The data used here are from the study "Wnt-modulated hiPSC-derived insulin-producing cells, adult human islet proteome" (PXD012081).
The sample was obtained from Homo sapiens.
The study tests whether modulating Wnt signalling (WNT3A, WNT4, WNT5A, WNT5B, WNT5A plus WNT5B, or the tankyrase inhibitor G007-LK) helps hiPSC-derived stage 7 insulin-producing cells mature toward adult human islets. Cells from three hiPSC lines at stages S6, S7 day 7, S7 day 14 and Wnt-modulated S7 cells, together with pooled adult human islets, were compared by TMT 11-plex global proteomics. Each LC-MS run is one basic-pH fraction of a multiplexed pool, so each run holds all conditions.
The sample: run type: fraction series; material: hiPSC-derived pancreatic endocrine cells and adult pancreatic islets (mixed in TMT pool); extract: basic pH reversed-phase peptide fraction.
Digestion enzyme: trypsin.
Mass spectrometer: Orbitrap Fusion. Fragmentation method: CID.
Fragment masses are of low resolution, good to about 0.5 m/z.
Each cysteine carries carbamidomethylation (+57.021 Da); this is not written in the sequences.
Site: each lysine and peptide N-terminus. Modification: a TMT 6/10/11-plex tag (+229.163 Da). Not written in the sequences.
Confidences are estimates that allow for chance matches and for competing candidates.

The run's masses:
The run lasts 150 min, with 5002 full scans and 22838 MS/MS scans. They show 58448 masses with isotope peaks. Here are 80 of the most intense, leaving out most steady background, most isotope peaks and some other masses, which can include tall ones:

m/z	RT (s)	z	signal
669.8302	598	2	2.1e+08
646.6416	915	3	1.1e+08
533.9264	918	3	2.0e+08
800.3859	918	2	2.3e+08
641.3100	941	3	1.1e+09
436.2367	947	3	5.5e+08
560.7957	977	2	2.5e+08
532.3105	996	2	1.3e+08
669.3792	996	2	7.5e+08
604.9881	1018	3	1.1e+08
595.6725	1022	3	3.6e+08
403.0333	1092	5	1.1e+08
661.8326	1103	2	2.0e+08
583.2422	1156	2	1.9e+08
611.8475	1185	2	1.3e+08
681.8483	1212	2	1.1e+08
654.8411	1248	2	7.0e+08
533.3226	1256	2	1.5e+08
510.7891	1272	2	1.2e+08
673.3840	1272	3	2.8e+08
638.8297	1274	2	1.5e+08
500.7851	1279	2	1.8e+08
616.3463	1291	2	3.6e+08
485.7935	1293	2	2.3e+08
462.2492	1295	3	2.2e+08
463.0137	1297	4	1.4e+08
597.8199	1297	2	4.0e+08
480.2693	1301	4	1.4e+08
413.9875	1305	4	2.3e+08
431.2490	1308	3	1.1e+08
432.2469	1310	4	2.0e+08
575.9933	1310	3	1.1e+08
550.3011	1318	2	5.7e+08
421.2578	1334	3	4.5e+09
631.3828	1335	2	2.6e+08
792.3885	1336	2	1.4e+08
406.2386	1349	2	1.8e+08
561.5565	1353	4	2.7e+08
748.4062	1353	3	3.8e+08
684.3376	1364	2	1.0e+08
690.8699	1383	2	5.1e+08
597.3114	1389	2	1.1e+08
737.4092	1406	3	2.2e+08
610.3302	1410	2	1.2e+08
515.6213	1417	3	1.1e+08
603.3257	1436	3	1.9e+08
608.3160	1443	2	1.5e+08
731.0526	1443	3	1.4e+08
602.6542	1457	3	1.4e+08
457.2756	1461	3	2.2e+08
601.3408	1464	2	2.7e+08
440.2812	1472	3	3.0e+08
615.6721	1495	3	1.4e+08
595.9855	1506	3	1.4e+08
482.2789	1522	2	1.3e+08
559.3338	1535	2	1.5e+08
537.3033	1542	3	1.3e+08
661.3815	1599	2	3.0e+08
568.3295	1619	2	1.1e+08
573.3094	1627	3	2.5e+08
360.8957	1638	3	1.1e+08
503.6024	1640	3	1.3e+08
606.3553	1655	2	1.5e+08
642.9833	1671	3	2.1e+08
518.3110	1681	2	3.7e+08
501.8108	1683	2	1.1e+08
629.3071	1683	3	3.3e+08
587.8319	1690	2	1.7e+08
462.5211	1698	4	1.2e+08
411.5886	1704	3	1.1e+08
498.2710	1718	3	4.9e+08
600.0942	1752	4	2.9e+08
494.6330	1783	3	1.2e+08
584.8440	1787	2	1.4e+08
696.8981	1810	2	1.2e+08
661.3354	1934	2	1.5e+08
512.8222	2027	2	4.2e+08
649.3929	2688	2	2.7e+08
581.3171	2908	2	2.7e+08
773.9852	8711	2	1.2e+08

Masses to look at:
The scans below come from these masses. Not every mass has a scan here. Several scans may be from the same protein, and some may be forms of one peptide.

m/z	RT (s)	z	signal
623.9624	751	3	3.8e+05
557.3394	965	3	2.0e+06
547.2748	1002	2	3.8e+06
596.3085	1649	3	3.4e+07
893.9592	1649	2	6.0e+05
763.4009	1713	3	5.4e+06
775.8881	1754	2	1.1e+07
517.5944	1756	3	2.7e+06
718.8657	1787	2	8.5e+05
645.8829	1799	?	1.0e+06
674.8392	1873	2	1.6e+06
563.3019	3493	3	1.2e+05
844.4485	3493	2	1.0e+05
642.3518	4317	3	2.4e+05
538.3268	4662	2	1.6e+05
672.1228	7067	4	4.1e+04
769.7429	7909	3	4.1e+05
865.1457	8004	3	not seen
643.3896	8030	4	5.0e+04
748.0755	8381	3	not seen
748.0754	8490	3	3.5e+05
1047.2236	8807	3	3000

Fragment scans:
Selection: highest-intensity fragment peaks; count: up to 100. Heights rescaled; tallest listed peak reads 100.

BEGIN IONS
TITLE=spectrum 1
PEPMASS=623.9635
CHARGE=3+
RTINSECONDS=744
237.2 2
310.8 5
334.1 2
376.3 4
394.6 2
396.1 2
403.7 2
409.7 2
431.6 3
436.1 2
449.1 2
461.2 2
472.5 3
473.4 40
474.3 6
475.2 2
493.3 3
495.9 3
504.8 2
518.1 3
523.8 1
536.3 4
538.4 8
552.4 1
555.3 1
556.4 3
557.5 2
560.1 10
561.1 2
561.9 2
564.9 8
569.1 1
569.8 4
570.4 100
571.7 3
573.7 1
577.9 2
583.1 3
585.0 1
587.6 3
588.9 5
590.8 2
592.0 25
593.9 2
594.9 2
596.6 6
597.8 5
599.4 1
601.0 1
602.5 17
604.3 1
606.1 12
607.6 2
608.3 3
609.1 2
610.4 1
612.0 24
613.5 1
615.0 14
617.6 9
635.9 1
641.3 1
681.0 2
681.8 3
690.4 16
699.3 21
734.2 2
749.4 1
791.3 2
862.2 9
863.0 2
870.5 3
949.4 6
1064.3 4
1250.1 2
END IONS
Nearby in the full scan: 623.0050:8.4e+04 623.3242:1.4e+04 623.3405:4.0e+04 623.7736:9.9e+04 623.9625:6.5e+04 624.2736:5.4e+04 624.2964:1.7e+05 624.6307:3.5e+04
Matches:
  NM[+15.9949]QDGASDGEM[+15.9949]PK [99%]
Source protein: Katanin p60 ATPase-containing subunit A-like 1 (KATNAL1, Q9BW62)
Fragment assignments: 376.3 y1; 403.7 y5 2+; 431.6 b6 2+; 461.2 y6 2+; 473.4 y2; 474.3 y2 M+1; 504.8 y7 2+; 560.1 y9-H2O 2+ or y9-NH3 2+; 690.4 y11 2+ or b11-H2O 2+; 699.3 b11 2+; 862.2 b6; 863.0 b6 M+1; 949.4 b7; 1064.3 b8

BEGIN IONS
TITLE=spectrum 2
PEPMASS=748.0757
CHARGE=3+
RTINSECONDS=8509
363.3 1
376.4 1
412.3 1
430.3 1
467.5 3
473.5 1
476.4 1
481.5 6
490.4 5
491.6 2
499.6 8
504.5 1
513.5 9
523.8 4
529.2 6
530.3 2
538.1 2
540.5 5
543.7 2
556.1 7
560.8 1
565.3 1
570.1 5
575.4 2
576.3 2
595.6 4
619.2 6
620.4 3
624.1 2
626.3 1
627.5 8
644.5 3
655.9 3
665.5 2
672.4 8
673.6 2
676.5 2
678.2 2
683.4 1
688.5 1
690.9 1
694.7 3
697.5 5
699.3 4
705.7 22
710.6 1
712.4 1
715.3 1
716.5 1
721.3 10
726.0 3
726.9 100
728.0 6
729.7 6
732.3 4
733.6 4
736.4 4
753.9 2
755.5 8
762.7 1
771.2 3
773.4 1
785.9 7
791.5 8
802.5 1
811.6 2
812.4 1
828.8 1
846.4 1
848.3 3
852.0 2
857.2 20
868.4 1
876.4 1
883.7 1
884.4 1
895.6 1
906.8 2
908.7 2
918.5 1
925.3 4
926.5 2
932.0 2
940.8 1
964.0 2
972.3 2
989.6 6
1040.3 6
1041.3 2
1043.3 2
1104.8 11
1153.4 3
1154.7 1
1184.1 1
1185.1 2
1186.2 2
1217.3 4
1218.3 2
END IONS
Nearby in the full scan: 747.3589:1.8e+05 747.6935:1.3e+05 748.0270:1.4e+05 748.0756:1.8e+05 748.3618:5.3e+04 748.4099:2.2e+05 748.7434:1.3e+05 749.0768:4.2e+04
Matches:
  LTVTM[+15.9949]PHIDGM[+15.9949]LPVISTR [99%]
Source protein: FRAS1-related extracellular matrix protein 2 (FREM2, Q5SZK8)
Fragment assignments: 513.5 b7 2+; 627.5 b9 2+; 644.5 b4; 655.9 b10 2+; 672.4 y6; 673.6 y6 M+1; 726.9 y13 2+; 791.5 b5; 989.6 y9; 1104.8 y10

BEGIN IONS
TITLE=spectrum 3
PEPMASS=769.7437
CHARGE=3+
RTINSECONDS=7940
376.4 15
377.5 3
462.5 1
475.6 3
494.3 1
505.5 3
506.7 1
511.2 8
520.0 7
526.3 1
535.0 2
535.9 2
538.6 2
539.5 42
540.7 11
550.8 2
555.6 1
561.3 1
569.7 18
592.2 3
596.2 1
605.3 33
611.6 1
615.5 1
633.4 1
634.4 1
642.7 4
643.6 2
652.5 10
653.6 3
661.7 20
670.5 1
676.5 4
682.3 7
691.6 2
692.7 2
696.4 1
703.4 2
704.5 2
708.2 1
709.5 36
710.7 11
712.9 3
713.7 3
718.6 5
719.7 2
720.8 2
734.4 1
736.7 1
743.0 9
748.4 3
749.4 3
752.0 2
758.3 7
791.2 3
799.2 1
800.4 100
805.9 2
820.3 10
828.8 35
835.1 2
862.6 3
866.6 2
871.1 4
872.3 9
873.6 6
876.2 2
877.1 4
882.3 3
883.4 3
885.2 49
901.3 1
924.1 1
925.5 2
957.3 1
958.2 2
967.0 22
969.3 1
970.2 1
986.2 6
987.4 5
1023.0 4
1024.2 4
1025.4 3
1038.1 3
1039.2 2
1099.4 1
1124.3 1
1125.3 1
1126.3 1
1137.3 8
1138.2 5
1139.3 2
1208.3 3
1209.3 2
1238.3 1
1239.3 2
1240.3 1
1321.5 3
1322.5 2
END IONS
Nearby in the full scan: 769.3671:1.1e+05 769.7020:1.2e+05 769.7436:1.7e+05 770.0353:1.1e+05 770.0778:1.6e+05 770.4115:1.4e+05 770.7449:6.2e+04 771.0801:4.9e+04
Matches:
  LM[+15.9949]NDM[+15.9949]TAVALNYGIYK [99%]
Source protein: Heat shock protein 105 kDa (HSPH1, Q92598)
Fragment assignments: 376.4 y1; 377.5 y1 M+1; 539.5 y2; 569.7 b8 2+; 652.5 y3 or b10-H2O 2+; 661.7 b10 2+; 709.5 y4; 800.4 b12 2+; 828.8 b13 2+; 872.3 y5; 885.2 b14 2+; 1137.3 b8; 1138.2 b8 M+1; 1321.5 b10; 1322.5 b10 M+1

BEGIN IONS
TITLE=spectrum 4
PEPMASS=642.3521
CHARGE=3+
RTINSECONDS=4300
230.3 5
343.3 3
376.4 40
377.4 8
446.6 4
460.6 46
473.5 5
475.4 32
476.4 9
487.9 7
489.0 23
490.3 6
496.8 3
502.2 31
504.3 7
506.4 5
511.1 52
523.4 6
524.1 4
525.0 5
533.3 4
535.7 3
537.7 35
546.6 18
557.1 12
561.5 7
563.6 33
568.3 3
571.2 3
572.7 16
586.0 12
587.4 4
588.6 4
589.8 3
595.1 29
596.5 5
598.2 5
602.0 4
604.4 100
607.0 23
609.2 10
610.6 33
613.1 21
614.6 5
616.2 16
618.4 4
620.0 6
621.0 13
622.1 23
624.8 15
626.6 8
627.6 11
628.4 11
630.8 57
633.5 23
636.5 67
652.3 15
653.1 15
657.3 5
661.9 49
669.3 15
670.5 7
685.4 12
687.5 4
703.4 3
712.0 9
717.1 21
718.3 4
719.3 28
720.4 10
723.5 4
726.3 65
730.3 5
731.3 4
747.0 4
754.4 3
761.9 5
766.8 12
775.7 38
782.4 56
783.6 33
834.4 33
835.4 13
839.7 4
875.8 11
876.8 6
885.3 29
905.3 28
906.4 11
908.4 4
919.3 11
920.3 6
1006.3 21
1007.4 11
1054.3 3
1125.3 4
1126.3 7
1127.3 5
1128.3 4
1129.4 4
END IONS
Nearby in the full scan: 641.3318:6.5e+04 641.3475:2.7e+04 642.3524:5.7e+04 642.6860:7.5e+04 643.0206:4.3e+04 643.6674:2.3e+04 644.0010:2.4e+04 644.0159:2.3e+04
Matches:
  IYYIHTADDEVK [99%]
Source protein: FRAS1-related extracellular matrix protein 2 (FREM2, Q5SZK8)
Fragment assignments: 343.3 b1; 376.4 y1; 377.4 y1 M+1; 460.6 b5 2+; 475.4 y2; 476.4 y2 M+1; 506.4 b2; 511.1 b6 2+; 546.6 b7 2+; 572.7 y8 2+; 604.4 y3; 636.5 precursor-H2O 3+; 652.3 b9-H2O 2+ or b3-NH3; 669.3 b3; 670.5 b3 M+1; 717.1 b10-H2O 2+; 719.3 y4; 720.4 y4 M+1; 726.3 b10 2+; 775.7 b11 2+; 782.4 b4; 834.4 y5; 835.4 y5 M+1; 905.3 y6; 906.4 y6 M+1; 1006.3 y7; 1007.4 y7 M+1

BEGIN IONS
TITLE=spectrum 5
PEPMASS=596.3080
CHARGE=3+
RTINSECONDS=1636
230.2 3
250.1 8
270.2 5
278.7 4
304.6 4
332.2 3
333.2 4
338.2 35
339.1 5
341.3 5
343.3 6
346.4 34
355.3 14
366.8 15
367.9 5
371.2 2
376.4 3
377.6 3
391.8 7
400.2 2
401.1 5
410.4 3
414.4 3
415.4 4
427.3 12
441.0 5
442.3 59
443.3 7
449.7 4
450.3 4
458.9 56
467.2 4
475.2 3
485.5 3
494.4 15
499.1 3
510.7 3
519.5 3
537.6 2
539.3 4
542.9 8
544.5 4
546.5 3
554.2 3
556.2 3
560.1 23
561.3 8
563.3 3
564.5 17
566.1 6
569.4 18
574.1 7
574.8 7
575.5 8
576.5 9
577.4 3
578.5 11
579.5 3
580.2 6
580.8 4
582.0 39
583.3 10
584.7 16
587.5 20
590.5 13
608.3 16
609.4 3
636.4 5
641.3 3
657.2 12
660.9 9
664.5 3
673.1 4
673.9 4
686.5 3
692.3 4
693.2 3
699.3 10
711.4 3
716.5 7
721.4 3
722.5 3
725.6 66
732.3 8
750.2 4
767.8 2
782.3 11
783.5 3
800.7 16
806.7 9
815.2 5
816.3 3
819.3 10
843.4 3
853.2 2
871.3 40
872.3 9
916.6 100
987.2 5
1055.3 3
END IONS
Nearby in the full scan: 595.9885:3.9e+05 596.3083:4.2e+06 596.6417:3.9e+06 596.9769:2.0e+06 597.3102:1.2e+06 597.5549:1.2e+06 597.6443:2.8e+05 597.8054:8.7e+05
Matches:
  LVPCTAPSHQEYR [99%]
Source protein: FRAS1-related extracellular matrix protein 2 (FREM2, Q5SZK8)
Fragment assignments: 338.2 y2; 343.3 b1; 366.8 y5 2+; 427.3 b6-H2O 2+; 442.3 b2; 443.3 b2 M+1; 458.9 y7 2+; 467.2 y3; 494.4 y8 2+; 539.3 b3; 590.5 precursor-H2O 3+; 660.9 b10 2+; 699.3 b4; 725.6 b11 2+; 732.3 y5; 782.3 b5-H2O; 783.5 b5-H2O M+1; 819.3 y6; 871.3 b6; 872.3 b6 M+1; 916.6 y7

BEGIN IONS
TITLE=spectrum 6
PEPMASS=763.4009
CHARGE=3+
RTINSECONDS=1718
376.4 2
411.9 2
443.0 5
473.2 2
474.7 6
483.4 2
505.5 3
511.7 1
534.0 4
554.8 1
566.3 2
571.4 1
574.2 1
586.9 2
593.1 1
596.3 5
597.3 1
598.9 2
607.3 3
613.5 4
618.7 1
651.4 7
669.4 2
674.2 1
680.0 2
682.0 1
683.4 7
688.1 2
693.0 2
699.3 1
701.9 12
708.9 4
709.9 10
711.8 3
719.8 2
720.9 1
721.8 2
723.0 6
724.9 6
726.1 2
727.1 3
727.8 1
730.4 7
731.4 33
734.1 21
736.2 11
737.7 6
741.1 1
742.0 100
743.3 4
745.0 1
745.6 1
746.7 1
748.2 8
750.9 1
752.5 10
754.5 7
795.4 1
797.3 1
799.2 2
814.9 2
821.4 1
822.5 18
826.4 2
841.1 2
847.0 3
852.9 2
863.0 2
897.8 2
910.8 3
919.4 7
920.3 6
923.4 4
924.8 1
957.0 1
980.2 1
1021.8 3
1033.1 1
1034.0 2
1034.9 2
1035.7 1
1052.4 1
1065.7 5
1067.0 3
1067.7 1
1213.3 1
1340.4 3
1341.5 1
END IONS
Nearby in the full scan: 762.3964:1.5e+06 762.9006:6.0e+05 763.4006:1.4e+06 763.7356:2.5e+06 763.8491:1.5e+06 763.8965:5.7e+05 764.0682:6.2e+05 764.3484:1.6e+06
Matches:
  VKM[+15.9949]DCQETPEGYK [99%]
Source protein: Filamin-B (FLNB, O75369)
Fragment assignments: 474.7 b4 2+; 596.3 y3; 597.3 y3 M+1; 683.4 b7 2+; 734.1 b8 2+; 822.5 y5; 847.0 b10 2+; 923.4 y6; 1340.4 y9; 1341.5 y9 M+1

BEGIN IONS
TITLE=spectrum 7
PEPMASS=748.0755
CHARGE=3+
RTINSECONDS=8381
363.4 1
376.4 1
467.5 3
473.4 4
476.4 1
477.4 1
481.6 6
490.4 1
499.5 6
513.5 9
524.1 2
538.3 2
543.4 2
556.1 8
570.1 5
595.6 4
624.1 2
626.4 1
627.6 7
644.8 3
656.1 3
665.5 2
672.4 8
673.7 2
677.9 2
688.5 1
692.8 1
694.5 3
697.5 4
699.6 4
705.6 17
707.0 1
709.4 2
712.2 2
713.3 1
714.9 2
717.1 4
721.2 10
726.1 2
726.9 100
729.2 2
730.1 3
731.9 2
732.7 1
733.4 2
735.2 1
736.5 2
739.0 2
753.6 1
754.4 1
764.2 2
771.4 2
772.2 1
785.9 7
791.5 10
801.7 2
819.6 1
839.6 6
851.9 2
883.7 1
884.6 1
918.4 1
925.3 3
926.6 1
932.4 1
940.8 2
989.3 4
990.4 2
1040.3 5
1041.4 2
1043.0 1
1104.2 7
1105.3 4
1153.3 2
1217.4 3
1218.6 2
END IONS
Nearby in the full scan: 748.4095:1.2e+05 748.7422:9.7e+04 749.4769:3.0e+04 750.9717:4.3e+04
Same precursor as scan 2, but 2 min earlier. Shared peaks include scan 2's b5, b7 2+, b10 2+ and y6.
Matches:
  LTVTM[+15.9949]PHIDGM[+15.9949]LPVISTR [99%]
Source protein: FRAS1-related extracellular matrix protein 2 (FREM2, Q5SZK8)
Fragment assignments: 513.5 b7 2+; 656.1 b10 2+; 672.4 y6; 785.9 b12 2+; 791.5 b5

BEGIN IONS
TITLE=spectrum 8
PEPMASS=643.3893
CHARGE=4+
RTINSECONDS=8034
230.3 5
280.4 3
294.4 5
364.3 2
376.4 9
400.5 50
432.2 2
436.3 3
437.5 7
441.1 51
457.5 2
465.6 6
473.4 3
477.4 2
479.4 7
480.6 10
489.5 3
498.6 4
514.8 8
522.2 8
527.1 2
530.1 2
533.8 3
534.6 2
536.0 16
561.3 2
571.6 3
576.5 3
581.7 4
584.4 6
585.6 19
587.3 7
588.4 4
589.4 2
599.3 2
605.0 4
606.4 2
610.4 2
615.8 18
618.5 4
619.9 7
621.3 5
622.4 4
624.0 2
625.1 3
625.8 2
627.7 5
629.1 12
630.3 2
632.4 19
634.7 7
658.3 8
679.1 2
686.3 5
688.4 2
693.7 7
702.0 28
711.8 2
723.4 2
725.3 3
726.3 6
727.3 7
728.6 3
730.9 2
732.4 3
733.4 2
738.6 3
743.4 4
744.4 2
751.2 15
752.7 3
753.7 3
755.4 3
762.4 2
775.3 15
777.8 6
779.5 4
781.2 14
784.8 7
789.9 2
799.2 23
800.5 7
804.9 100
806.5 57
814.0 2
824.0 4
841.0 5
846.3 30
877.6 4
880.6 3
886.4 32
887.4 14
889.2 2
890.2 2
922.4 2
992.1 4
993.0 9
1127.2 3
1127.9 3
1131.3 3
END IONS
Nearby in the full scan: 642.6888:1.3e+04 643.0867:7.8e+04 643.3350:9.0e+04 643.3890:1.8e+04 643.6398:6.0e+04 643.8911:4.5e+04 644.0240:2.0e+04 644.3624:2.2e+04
Matches:
  KPDGTLVSFTADFKK [99%]
Source protein: Out at first protein homolog (OAF, Q86UD1)
Fragment assignments: 376.4 y1; 400.5 b3 2+; 441.1 y3 2+; 536.0 b6 2+; 585.6 b7 2+; 587.3 b1; 629.1 b8 2+; 658.3 y7 2+; 751.2 y9 2+; 846.3 b12 2+; 880.6 y3; 886.4 y12 2+; 993.0 y14 2+

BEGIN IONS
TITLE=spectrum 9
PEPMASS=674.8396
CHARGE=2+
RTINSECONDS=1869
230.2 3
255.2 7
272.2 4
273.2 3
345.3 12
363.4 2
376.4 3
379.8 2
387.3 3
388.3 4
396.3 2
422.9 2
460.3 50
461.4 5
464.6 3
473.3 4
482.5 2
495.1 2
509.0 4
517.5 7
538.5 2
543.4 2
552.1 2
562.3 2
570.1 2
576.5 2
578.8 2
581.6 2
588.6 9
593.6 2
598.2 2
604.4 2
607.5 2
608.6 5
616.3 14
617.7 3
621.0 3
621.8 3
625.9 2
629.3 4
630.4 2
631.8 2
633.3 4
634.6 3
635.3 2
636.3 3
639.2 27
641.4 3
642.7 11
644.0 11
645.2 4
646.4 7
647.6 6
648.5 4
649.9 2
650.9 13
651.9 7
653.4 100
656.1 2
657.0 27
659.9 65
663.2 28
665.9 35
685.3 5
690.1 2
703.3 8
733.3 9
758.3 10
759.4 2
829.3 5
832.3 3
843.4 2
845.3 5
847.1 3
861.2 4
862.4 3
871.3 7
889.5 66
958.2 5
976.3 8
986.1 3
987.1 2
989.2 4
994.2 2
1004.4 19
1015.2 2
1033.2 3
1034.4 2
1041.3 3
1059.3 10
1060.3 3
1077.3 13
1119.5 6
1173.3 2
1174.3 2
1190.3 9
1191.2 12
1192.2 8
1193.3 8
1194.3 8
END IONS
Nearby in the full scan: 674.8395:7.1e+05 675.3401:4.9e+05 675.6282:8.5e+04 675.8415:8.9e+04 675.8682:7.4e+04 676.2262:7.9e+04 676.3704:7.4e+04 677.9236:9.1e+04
Matches:
  DDGVSWSTPR [99%]
Source protein: Sialidase-1 (NEU1, Q99519)
Fragment assignments: 255.2 y2-NH3; 272.2 y2; 345.3 b1; 460.3 y4 or b2; 616.3 b4; 646.4 y5; 665.9 precursor-H2O 2+; 685.3 b5-H2O; 703.3 b5; 733.3 y6; 832.3 y7; 889.5 y8; 1004.4 y9; 1077.3 b8

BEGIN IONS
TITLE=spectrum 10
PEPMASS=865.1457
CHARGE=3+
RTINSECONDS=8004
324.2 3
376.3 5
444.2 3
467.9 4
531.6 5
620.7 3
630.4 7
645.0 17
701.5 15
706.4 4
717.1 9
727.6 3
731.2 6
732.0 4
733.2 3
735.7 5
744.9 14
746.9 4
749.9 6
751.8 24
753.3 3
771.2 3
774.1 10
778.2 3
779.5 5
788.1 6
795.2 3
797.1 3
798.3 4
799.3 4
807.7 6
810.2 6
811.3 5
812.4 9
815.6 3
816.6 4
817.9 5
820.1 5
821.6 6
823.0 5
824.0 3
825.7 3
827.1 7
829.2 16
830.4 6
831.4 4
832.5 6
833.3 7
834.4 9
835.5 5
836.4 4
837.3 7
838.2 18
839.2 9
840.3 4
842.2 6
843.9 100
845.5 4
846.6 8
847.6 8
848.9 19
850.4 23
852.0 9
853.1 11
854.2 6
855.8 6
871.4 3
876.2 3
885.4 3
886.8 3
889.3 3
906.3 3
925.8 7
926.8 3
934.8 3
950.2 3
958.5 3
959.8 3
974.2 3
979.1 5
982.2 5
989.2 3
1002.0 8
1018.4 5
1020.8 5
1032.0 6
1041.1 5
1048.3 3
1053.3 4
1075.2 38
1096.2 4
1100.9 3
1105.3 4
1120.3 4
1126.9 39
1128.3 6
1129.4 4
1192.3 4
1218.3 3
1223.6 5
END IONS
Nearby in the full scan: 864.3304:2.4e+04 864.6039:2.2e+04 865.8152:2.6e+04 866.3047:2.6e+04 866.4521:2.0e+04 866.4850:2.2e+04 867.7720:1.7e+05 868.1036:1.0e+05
Matches:
  SKPYPGAELSSM[+15.9949]GAIVWAVR [99%]
Source protein: Signal-induced proliferation-associated 1-like protein 1 (SIPA1L1, O43166)
Fragment assignments: 630.4 y5; 645.0 b8 2+ or y12-NH3 2+; 701.5 b9 2+; 853.1 b12-H2O 2+

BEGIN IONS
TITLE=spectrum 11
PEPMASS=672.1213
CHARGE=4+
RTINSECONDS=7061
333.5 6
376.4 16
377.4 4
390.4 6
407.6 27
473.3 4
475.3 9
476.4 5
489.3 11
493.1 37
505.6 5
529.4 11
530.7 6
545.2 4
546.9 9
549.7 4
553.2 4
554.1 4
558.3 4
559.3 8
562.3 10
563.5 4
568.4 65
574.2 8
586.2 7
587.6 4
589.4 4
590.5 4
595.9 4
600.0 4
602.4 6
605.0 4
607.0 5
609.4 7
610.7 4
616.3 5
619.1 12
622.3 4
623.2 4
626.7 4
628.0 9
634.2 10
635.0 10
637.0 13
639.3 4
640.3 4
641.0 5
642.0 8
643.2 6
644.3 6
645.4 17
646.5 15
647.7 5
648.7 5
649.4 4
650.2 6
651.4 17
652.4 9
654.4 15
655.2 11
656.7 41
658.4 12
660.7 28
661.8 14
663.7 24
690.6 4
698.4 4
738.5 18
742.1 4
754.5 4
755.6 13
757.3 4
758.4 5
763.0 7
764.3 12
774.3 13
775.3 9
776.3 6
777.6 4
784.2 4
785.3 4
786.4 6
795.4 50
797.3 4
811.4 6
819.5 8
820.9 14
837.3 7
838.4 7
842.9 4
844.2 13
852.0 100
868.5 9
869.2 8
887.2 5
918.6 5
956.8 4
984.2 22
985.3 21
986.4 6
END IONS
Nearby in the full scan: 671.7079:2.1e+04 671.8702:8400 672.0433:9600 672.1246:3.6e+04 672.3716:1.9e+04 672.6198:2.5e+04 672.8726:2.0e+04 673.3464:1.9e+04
Matches:
  LLKPM[+15.9949]CQENLPIEAVYHR [99%]
Source protein: HAUS augmin-like complex subunit 2 (HAUS2, Q9NVX0)
Fragment assignments: 475.3 y3; 493.1 y8 2+; 529.4 b5 2+; 574.2 y4; 645.4 y5; 774.3 y6; 795.4 b9 2+ or b3-H2O

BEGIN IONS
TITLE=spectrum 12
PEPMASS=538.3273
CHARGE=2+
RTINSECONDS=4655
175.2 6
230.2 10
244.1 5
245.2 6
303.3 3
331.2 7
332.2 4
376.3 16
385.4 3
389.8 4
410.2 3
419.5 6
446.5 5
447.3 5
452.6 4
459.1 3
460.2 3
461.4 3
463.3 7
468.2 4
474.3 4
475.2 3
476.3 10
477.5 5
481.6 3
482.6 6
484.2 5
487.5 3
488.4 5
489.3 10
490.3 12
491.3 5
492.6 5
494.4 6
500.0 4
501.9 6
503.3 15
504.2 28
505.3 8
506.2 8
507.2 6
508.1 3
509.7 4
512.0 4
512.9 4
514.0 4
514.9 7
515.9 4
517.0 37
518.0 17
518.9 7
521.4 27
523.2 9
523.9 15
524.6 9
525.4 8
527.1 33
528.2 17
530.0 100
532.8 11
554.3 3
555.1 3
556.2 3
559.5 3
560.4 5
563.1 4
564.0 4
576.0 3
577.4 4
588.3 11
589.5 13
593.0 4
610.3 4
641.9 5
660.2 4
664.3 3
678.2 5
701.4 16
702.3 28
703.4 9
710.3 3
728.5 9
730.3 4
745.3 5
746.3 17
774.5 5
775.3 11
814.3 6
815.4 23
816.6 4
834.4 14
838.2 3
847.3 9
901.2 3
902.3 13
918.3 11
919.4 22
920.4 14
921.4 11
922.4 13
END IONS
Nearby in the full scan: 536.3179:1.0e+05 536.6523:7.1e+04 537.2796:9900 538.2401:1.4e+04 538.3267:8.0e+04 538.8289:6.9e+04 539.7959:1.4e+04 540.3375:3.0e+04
Matches:
  TWALLSR [95%]
Source protein: Ras-specific guanine nucleotide-releasing factor RalGPS2 (RALGPS2, Q86X27)
Fragment assignments: 303.3 a1; 331.2 b1; 489.3 a2; 517.0 b2; 588.3 b3; 701.4 b4; 745.3 y6; 814.3 b5

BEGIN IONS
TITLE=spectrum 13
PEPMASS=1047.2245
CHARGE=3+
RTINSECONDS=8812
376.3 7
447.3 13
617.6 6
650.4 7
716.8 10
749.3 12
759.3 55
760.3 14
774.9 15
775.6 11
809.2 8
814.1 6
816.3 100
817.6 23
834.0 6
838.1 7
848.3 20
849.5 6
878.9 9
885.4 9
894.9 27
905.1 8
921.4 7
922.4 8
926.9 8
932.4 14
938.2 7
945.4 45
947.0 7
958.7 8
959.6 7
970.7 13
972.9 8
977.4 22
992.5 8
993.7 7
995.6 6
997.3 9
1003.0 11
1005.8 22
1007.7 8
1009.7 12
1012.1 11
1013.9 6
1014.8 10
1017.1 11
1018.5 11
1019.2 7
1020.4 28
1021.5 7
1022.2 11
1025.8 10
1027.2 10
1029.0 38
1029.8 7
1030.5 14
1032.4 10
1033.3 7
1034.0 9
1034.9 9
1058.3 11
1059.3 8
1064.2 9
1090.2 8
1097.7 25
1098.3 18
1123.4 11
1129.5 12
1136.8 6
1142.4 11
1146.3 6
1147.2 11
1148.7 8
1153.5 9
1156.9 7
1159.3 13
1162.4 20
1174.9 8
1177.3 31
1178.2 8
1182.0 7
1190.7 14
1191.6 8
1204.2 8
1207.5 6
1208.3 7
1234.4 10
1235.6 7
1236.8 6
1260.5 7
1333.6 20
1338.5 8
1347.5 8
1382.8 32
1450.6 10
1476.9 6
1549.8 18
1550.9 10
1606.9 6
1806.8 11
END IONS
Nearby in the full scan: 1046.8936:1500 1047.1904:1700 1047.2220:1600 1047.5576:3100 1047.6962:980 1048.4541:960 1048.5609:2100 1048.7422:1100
Matches:
  SADFVVESIGSEVGSLGFAIEGPSQAK [99%]
Source protein: Filamin-B (FLNB, O75369)
Fragment assignments: 376.3 y1; 447.3 y2; 650.4 b4; 749.3 b5; 759.3 y5; 760.3 y5 M+1; 775.6 b13 2+; 816.3 y6; 848.3 b6; 849.5 b6 M+1; 894.9 b16-H2O 2+; 932.4 b17 2+; 945.4 y7; 972.9 y18-H2O 2+; 977.4 b7; 1005.8 b18 2+; 1032.4 b19-H2O 2+; 1058.3 y8; 1059.3 y8 M+1; 1098.3 b20 2+; 1129.5 y9; 1153.5 b21-H2O 2+; 1162.4 b21 2+; 1177.3 b9; 1178.2 b9 M+1; 1182.0 b22-H2O 2+; 1234.4 b10; 1235.6 b10 M+1; 1333.6 y11; 1382.8 b26 2+; 1450.6 b12; 1549.8 b13; 1550.9 b13 M+1; 1806.8 b16

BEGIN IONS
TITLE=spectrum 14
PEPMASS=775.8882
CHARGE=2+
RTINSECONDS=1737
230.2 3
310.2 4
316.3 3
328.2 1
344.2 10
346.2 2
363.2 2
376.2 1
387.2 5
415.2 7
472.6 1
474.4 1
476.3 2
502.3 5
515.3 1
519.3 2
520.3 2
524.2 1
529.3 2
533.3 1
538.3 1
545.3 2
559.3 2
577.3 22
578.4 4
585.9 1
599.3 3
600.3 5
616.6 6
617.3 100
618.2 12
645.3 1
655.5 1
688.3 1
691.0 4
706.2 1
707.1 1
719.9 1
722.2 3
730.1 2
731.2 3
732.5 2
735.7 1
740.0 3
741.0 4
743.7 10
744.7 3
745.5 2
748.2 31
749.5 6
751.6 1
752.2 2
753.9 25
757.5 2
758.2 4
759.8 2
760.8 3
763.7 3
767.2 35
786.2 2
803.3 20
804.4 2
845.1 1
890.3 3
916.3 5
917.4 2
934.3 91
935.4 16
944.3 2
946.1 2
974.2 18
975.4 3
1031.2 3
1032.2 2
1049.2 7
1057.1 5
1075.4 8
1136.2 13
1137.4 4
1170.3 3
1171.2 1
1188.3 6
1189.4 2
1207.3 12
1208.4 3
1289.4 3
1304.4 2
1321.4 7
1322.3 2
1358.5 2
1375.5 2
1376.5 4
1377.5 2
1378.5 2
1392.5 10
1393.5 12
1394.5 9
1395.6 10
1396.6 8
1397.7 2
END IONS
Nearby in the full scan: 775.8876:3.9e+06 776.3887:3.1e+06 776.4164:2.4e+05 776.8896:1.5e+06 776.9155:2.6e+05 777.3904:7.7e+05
Matches:
  NASDMPETITSR [99%]
Source protein: Signal peptide peptidase (HM13, Q8TCT9)
Fragment assignments: 316.3 a1; 344.2 b1; 363.2 y3; 387.2 a2; 415.2 b2; 502.3 b3; 577.3 y5; 578.4 y5 M+1; 599.3 b4-H2O; 600.3 b4-NH3; 617.3 b4; 618.2 b4 M+1; 731.2 b5-NH3; 748.2 b5; 767.2 precursor-H2O 2+; 803.3 y7; 804.4 y7 M+1; 916.3 y8-H2O; 934.3 y8; 935.4 y8 M+1; 974.2 b7; 1075.4 b8; 1136.2 y10; 1137.4 y10 M+1; 1188.3 b9; 1207.3 y11; 1208.4 y11 M+1; 1289.4 b10; 1358.5 b11-H2O; 1376.5 b11; 1377.5 b11 M+1

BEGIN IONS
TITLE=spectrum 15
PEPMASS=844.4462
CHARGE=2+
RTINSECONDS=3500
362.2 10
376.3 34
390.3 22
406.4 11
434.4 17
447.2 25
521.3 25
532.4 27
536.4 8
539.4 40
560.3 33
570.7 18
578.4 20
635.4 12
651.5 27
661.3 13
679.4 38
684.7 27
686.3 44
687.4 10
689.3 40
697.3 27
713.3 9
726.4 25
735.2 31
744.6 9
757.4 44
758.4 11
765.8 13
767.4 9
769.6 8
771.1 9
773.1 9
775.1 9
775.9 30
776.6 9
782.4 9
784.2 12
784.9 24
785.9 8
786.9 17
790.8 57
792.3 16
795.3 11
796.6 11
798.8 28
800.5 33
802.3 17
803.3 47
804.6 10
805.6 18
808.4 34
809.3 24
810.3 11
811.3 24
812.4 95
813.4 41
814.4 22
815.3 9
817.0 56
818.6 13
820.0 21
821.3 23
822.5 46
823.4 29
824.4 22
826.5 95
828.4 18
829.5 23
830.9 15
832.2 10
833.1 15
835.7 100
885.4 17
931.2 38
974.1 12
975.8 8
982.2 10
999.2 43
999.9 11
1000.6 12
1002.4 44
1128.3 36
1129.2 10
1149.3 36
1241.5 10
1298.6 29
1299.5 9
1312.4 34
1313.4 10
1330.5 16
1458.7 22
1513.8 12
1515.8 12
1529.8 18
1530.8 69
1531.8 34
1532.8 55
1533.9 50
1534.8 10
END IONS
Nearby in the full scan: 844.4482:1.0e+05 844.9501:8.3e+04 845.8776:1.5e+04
Matches:
  CGIENQAFYK [99%]
Source protein: FERM domain-containing protein 5 (FRMD5, Q7Z6J6)
Fragment assignments: 362.2 a1; 376.3 y1; 390.3 b1; 447.2 b2; 521.3 y2-H2O; 539.4 y2; 560.3 b3; 661.3 a4; 686.3 y3; 687.4 y3 M+1; 689.3 b4; 757.4 y4; 758.4 y4 M+1; 803.3 b5; 835.7 precursor-H2O 2+; 885.4 y5; 931.2 b6; 999.2 y6; 1002.4 b7; 1128.3 y7; 1129.2 y7 M+1; 1149.3 b8; 1241.5 y8; 1298.6 y9; 1299.5 y9 M+1; 1312.4 b9; 1313.4 b9 M+1

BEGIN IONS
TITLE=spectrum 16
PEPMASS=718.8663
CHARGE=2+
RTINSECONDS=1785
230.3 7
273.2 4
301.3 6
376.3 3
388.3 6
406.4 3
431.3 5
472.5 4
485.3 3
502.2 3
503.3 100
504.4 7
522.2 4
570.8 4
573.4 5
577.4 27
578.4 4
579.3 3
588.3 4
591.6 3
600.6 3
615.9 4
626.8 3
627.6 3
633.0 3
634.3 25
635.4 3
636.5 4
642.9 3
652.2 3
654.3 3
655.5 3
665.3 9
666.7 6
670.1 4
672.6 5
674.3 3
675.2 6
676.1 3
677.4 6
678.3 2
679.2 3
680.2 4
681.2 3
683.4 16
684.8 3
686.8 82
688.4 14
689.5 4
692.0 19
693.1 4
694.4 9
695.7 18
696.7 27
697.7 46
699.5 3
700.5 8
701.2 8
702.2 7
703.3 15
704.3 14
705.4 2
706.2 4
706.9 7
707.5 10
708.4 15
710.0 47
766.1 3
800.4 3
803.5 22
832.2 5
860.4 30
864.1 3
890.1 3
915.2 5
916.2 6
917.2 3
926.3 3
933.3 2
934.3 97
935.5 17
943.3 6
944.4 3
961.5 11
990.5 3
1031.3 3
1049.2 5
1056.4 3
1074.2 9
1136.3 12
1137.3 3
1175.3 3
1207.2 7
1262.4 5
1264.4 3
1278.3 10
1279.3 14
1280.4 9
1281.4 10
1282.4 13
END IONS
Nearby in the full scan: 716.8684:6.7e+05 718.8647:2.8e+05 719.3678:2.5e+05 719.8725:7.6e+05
Compared with scan 14, this peptide measures about 114.04 Da lighter. The peaks in common include scan 14's y5, y7 and y8. Shifted by that mass: that scan's b2 to 301.3 (b1 here), b3 to 388.3 (b2 here), b4 to 503.3 (b3 here), b5 to 634.3 (b4 here), b7 to 860.4 (b6 here).
Matches:
  ASDMPETITSR [99%]
Source protein: Signal peptide peptidase (HM13, Q8TCT9)
Fragment assignments: 273.2 a1; 301.3 b1; 388.3 b2; 485.3 b3-H2O; 503.3 b3; 504.4 b3 M+1; 577.4 y5; 578.4 y5 M+1; 634.3 b4; 635.4 b4 M+1; 688.4 y6-H2O; 689.5 y6-H2O M+1; 710.0 precursor-H2O 2+; 803.5 y7; 860.4 b6; 934.3 y8; 961.5 b7

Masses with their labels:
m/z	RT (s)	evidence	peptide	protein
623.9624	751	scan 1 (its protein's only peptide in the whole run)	NM[+15.9949]QDGASDGEM[+15.9949]PK	KATNAL1 (rests on one peptide)
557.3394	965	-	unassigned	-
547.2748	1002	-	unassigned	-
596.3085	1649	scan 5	LVPCTAPSHQEYR	FREM2
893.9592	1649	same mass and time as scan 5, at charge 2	LVPCTAPSHQEYR	FREM2
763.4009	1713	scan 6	VKM[+15.9949]DCQETPEGYK	FLNB
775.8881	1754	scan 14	NASDMPETITSR	HM13
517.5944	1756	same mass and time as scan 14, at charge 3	NASDMPETITSR	HM13
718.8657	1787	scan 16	ASDMPETITSR	HM13
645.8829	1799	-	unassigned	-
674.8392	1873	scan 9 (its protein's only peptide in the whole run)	DDGVSWSTPR	NEU1 (rests on one peptide)
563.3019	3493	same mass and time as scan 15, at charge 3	CGIENQAFYK	FRMD5
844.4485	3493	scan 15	CGIENQAFYK	FRMD5
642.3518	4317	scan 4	IYYIHTADDEVK	FREM2
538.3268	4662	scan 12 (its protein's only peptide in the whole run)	TWALLSR	RALGPS2 (rests on one peptide)
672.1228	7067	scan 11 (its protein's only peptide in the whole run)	LLKPM[+15.9949]CQENLPIEAVYHR	HAUS2 (rests on one peptide)
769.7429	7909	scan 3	LM[+15.9949]NDM[+15.9949]TAVALNYGIYK	HSPH1
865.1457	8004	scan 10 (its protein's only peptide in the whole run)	SKPYPGAELSSM[+15.9949]GAIVWAVR	SIPA1L1 (rests on one peptide)
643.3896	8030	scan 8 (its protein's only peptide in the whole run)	KPDGTLVSFTADFKK	OAF (rests on one peptide)
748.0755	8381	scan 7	LTVTM[+15.9949]PHIDGM[+15.9949]LPVISTR	FREM2
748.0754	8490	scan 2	LTVTM[+15.9949]PHIDGM[+15.9949]LPVISTR	FREM2
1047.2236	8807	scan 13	SADFVVESIGSEVGSLGFAIEGPSQAK	FLNB

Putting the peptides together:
- Scans 2, 4, 5 and 7: 3 peptides of FRAS1-related extracellular matrix protein 2 (FREM2, Q5SZK8). These scans cover residues 1492-1503, 2542-2559 and 2815-2827 of its 3169 residues.
- Scans 6 and 13: 2 peptides of Filamin-B (FLNB, O75369). These scans cover residues 567-593 and 2427-2439 of its 2602 residues.
- Scans 14 and 16: 2 peptides of Signal peptide peptidase (HM13, Q8TCT9). These scans cover residues 62-73 of its 377 residues.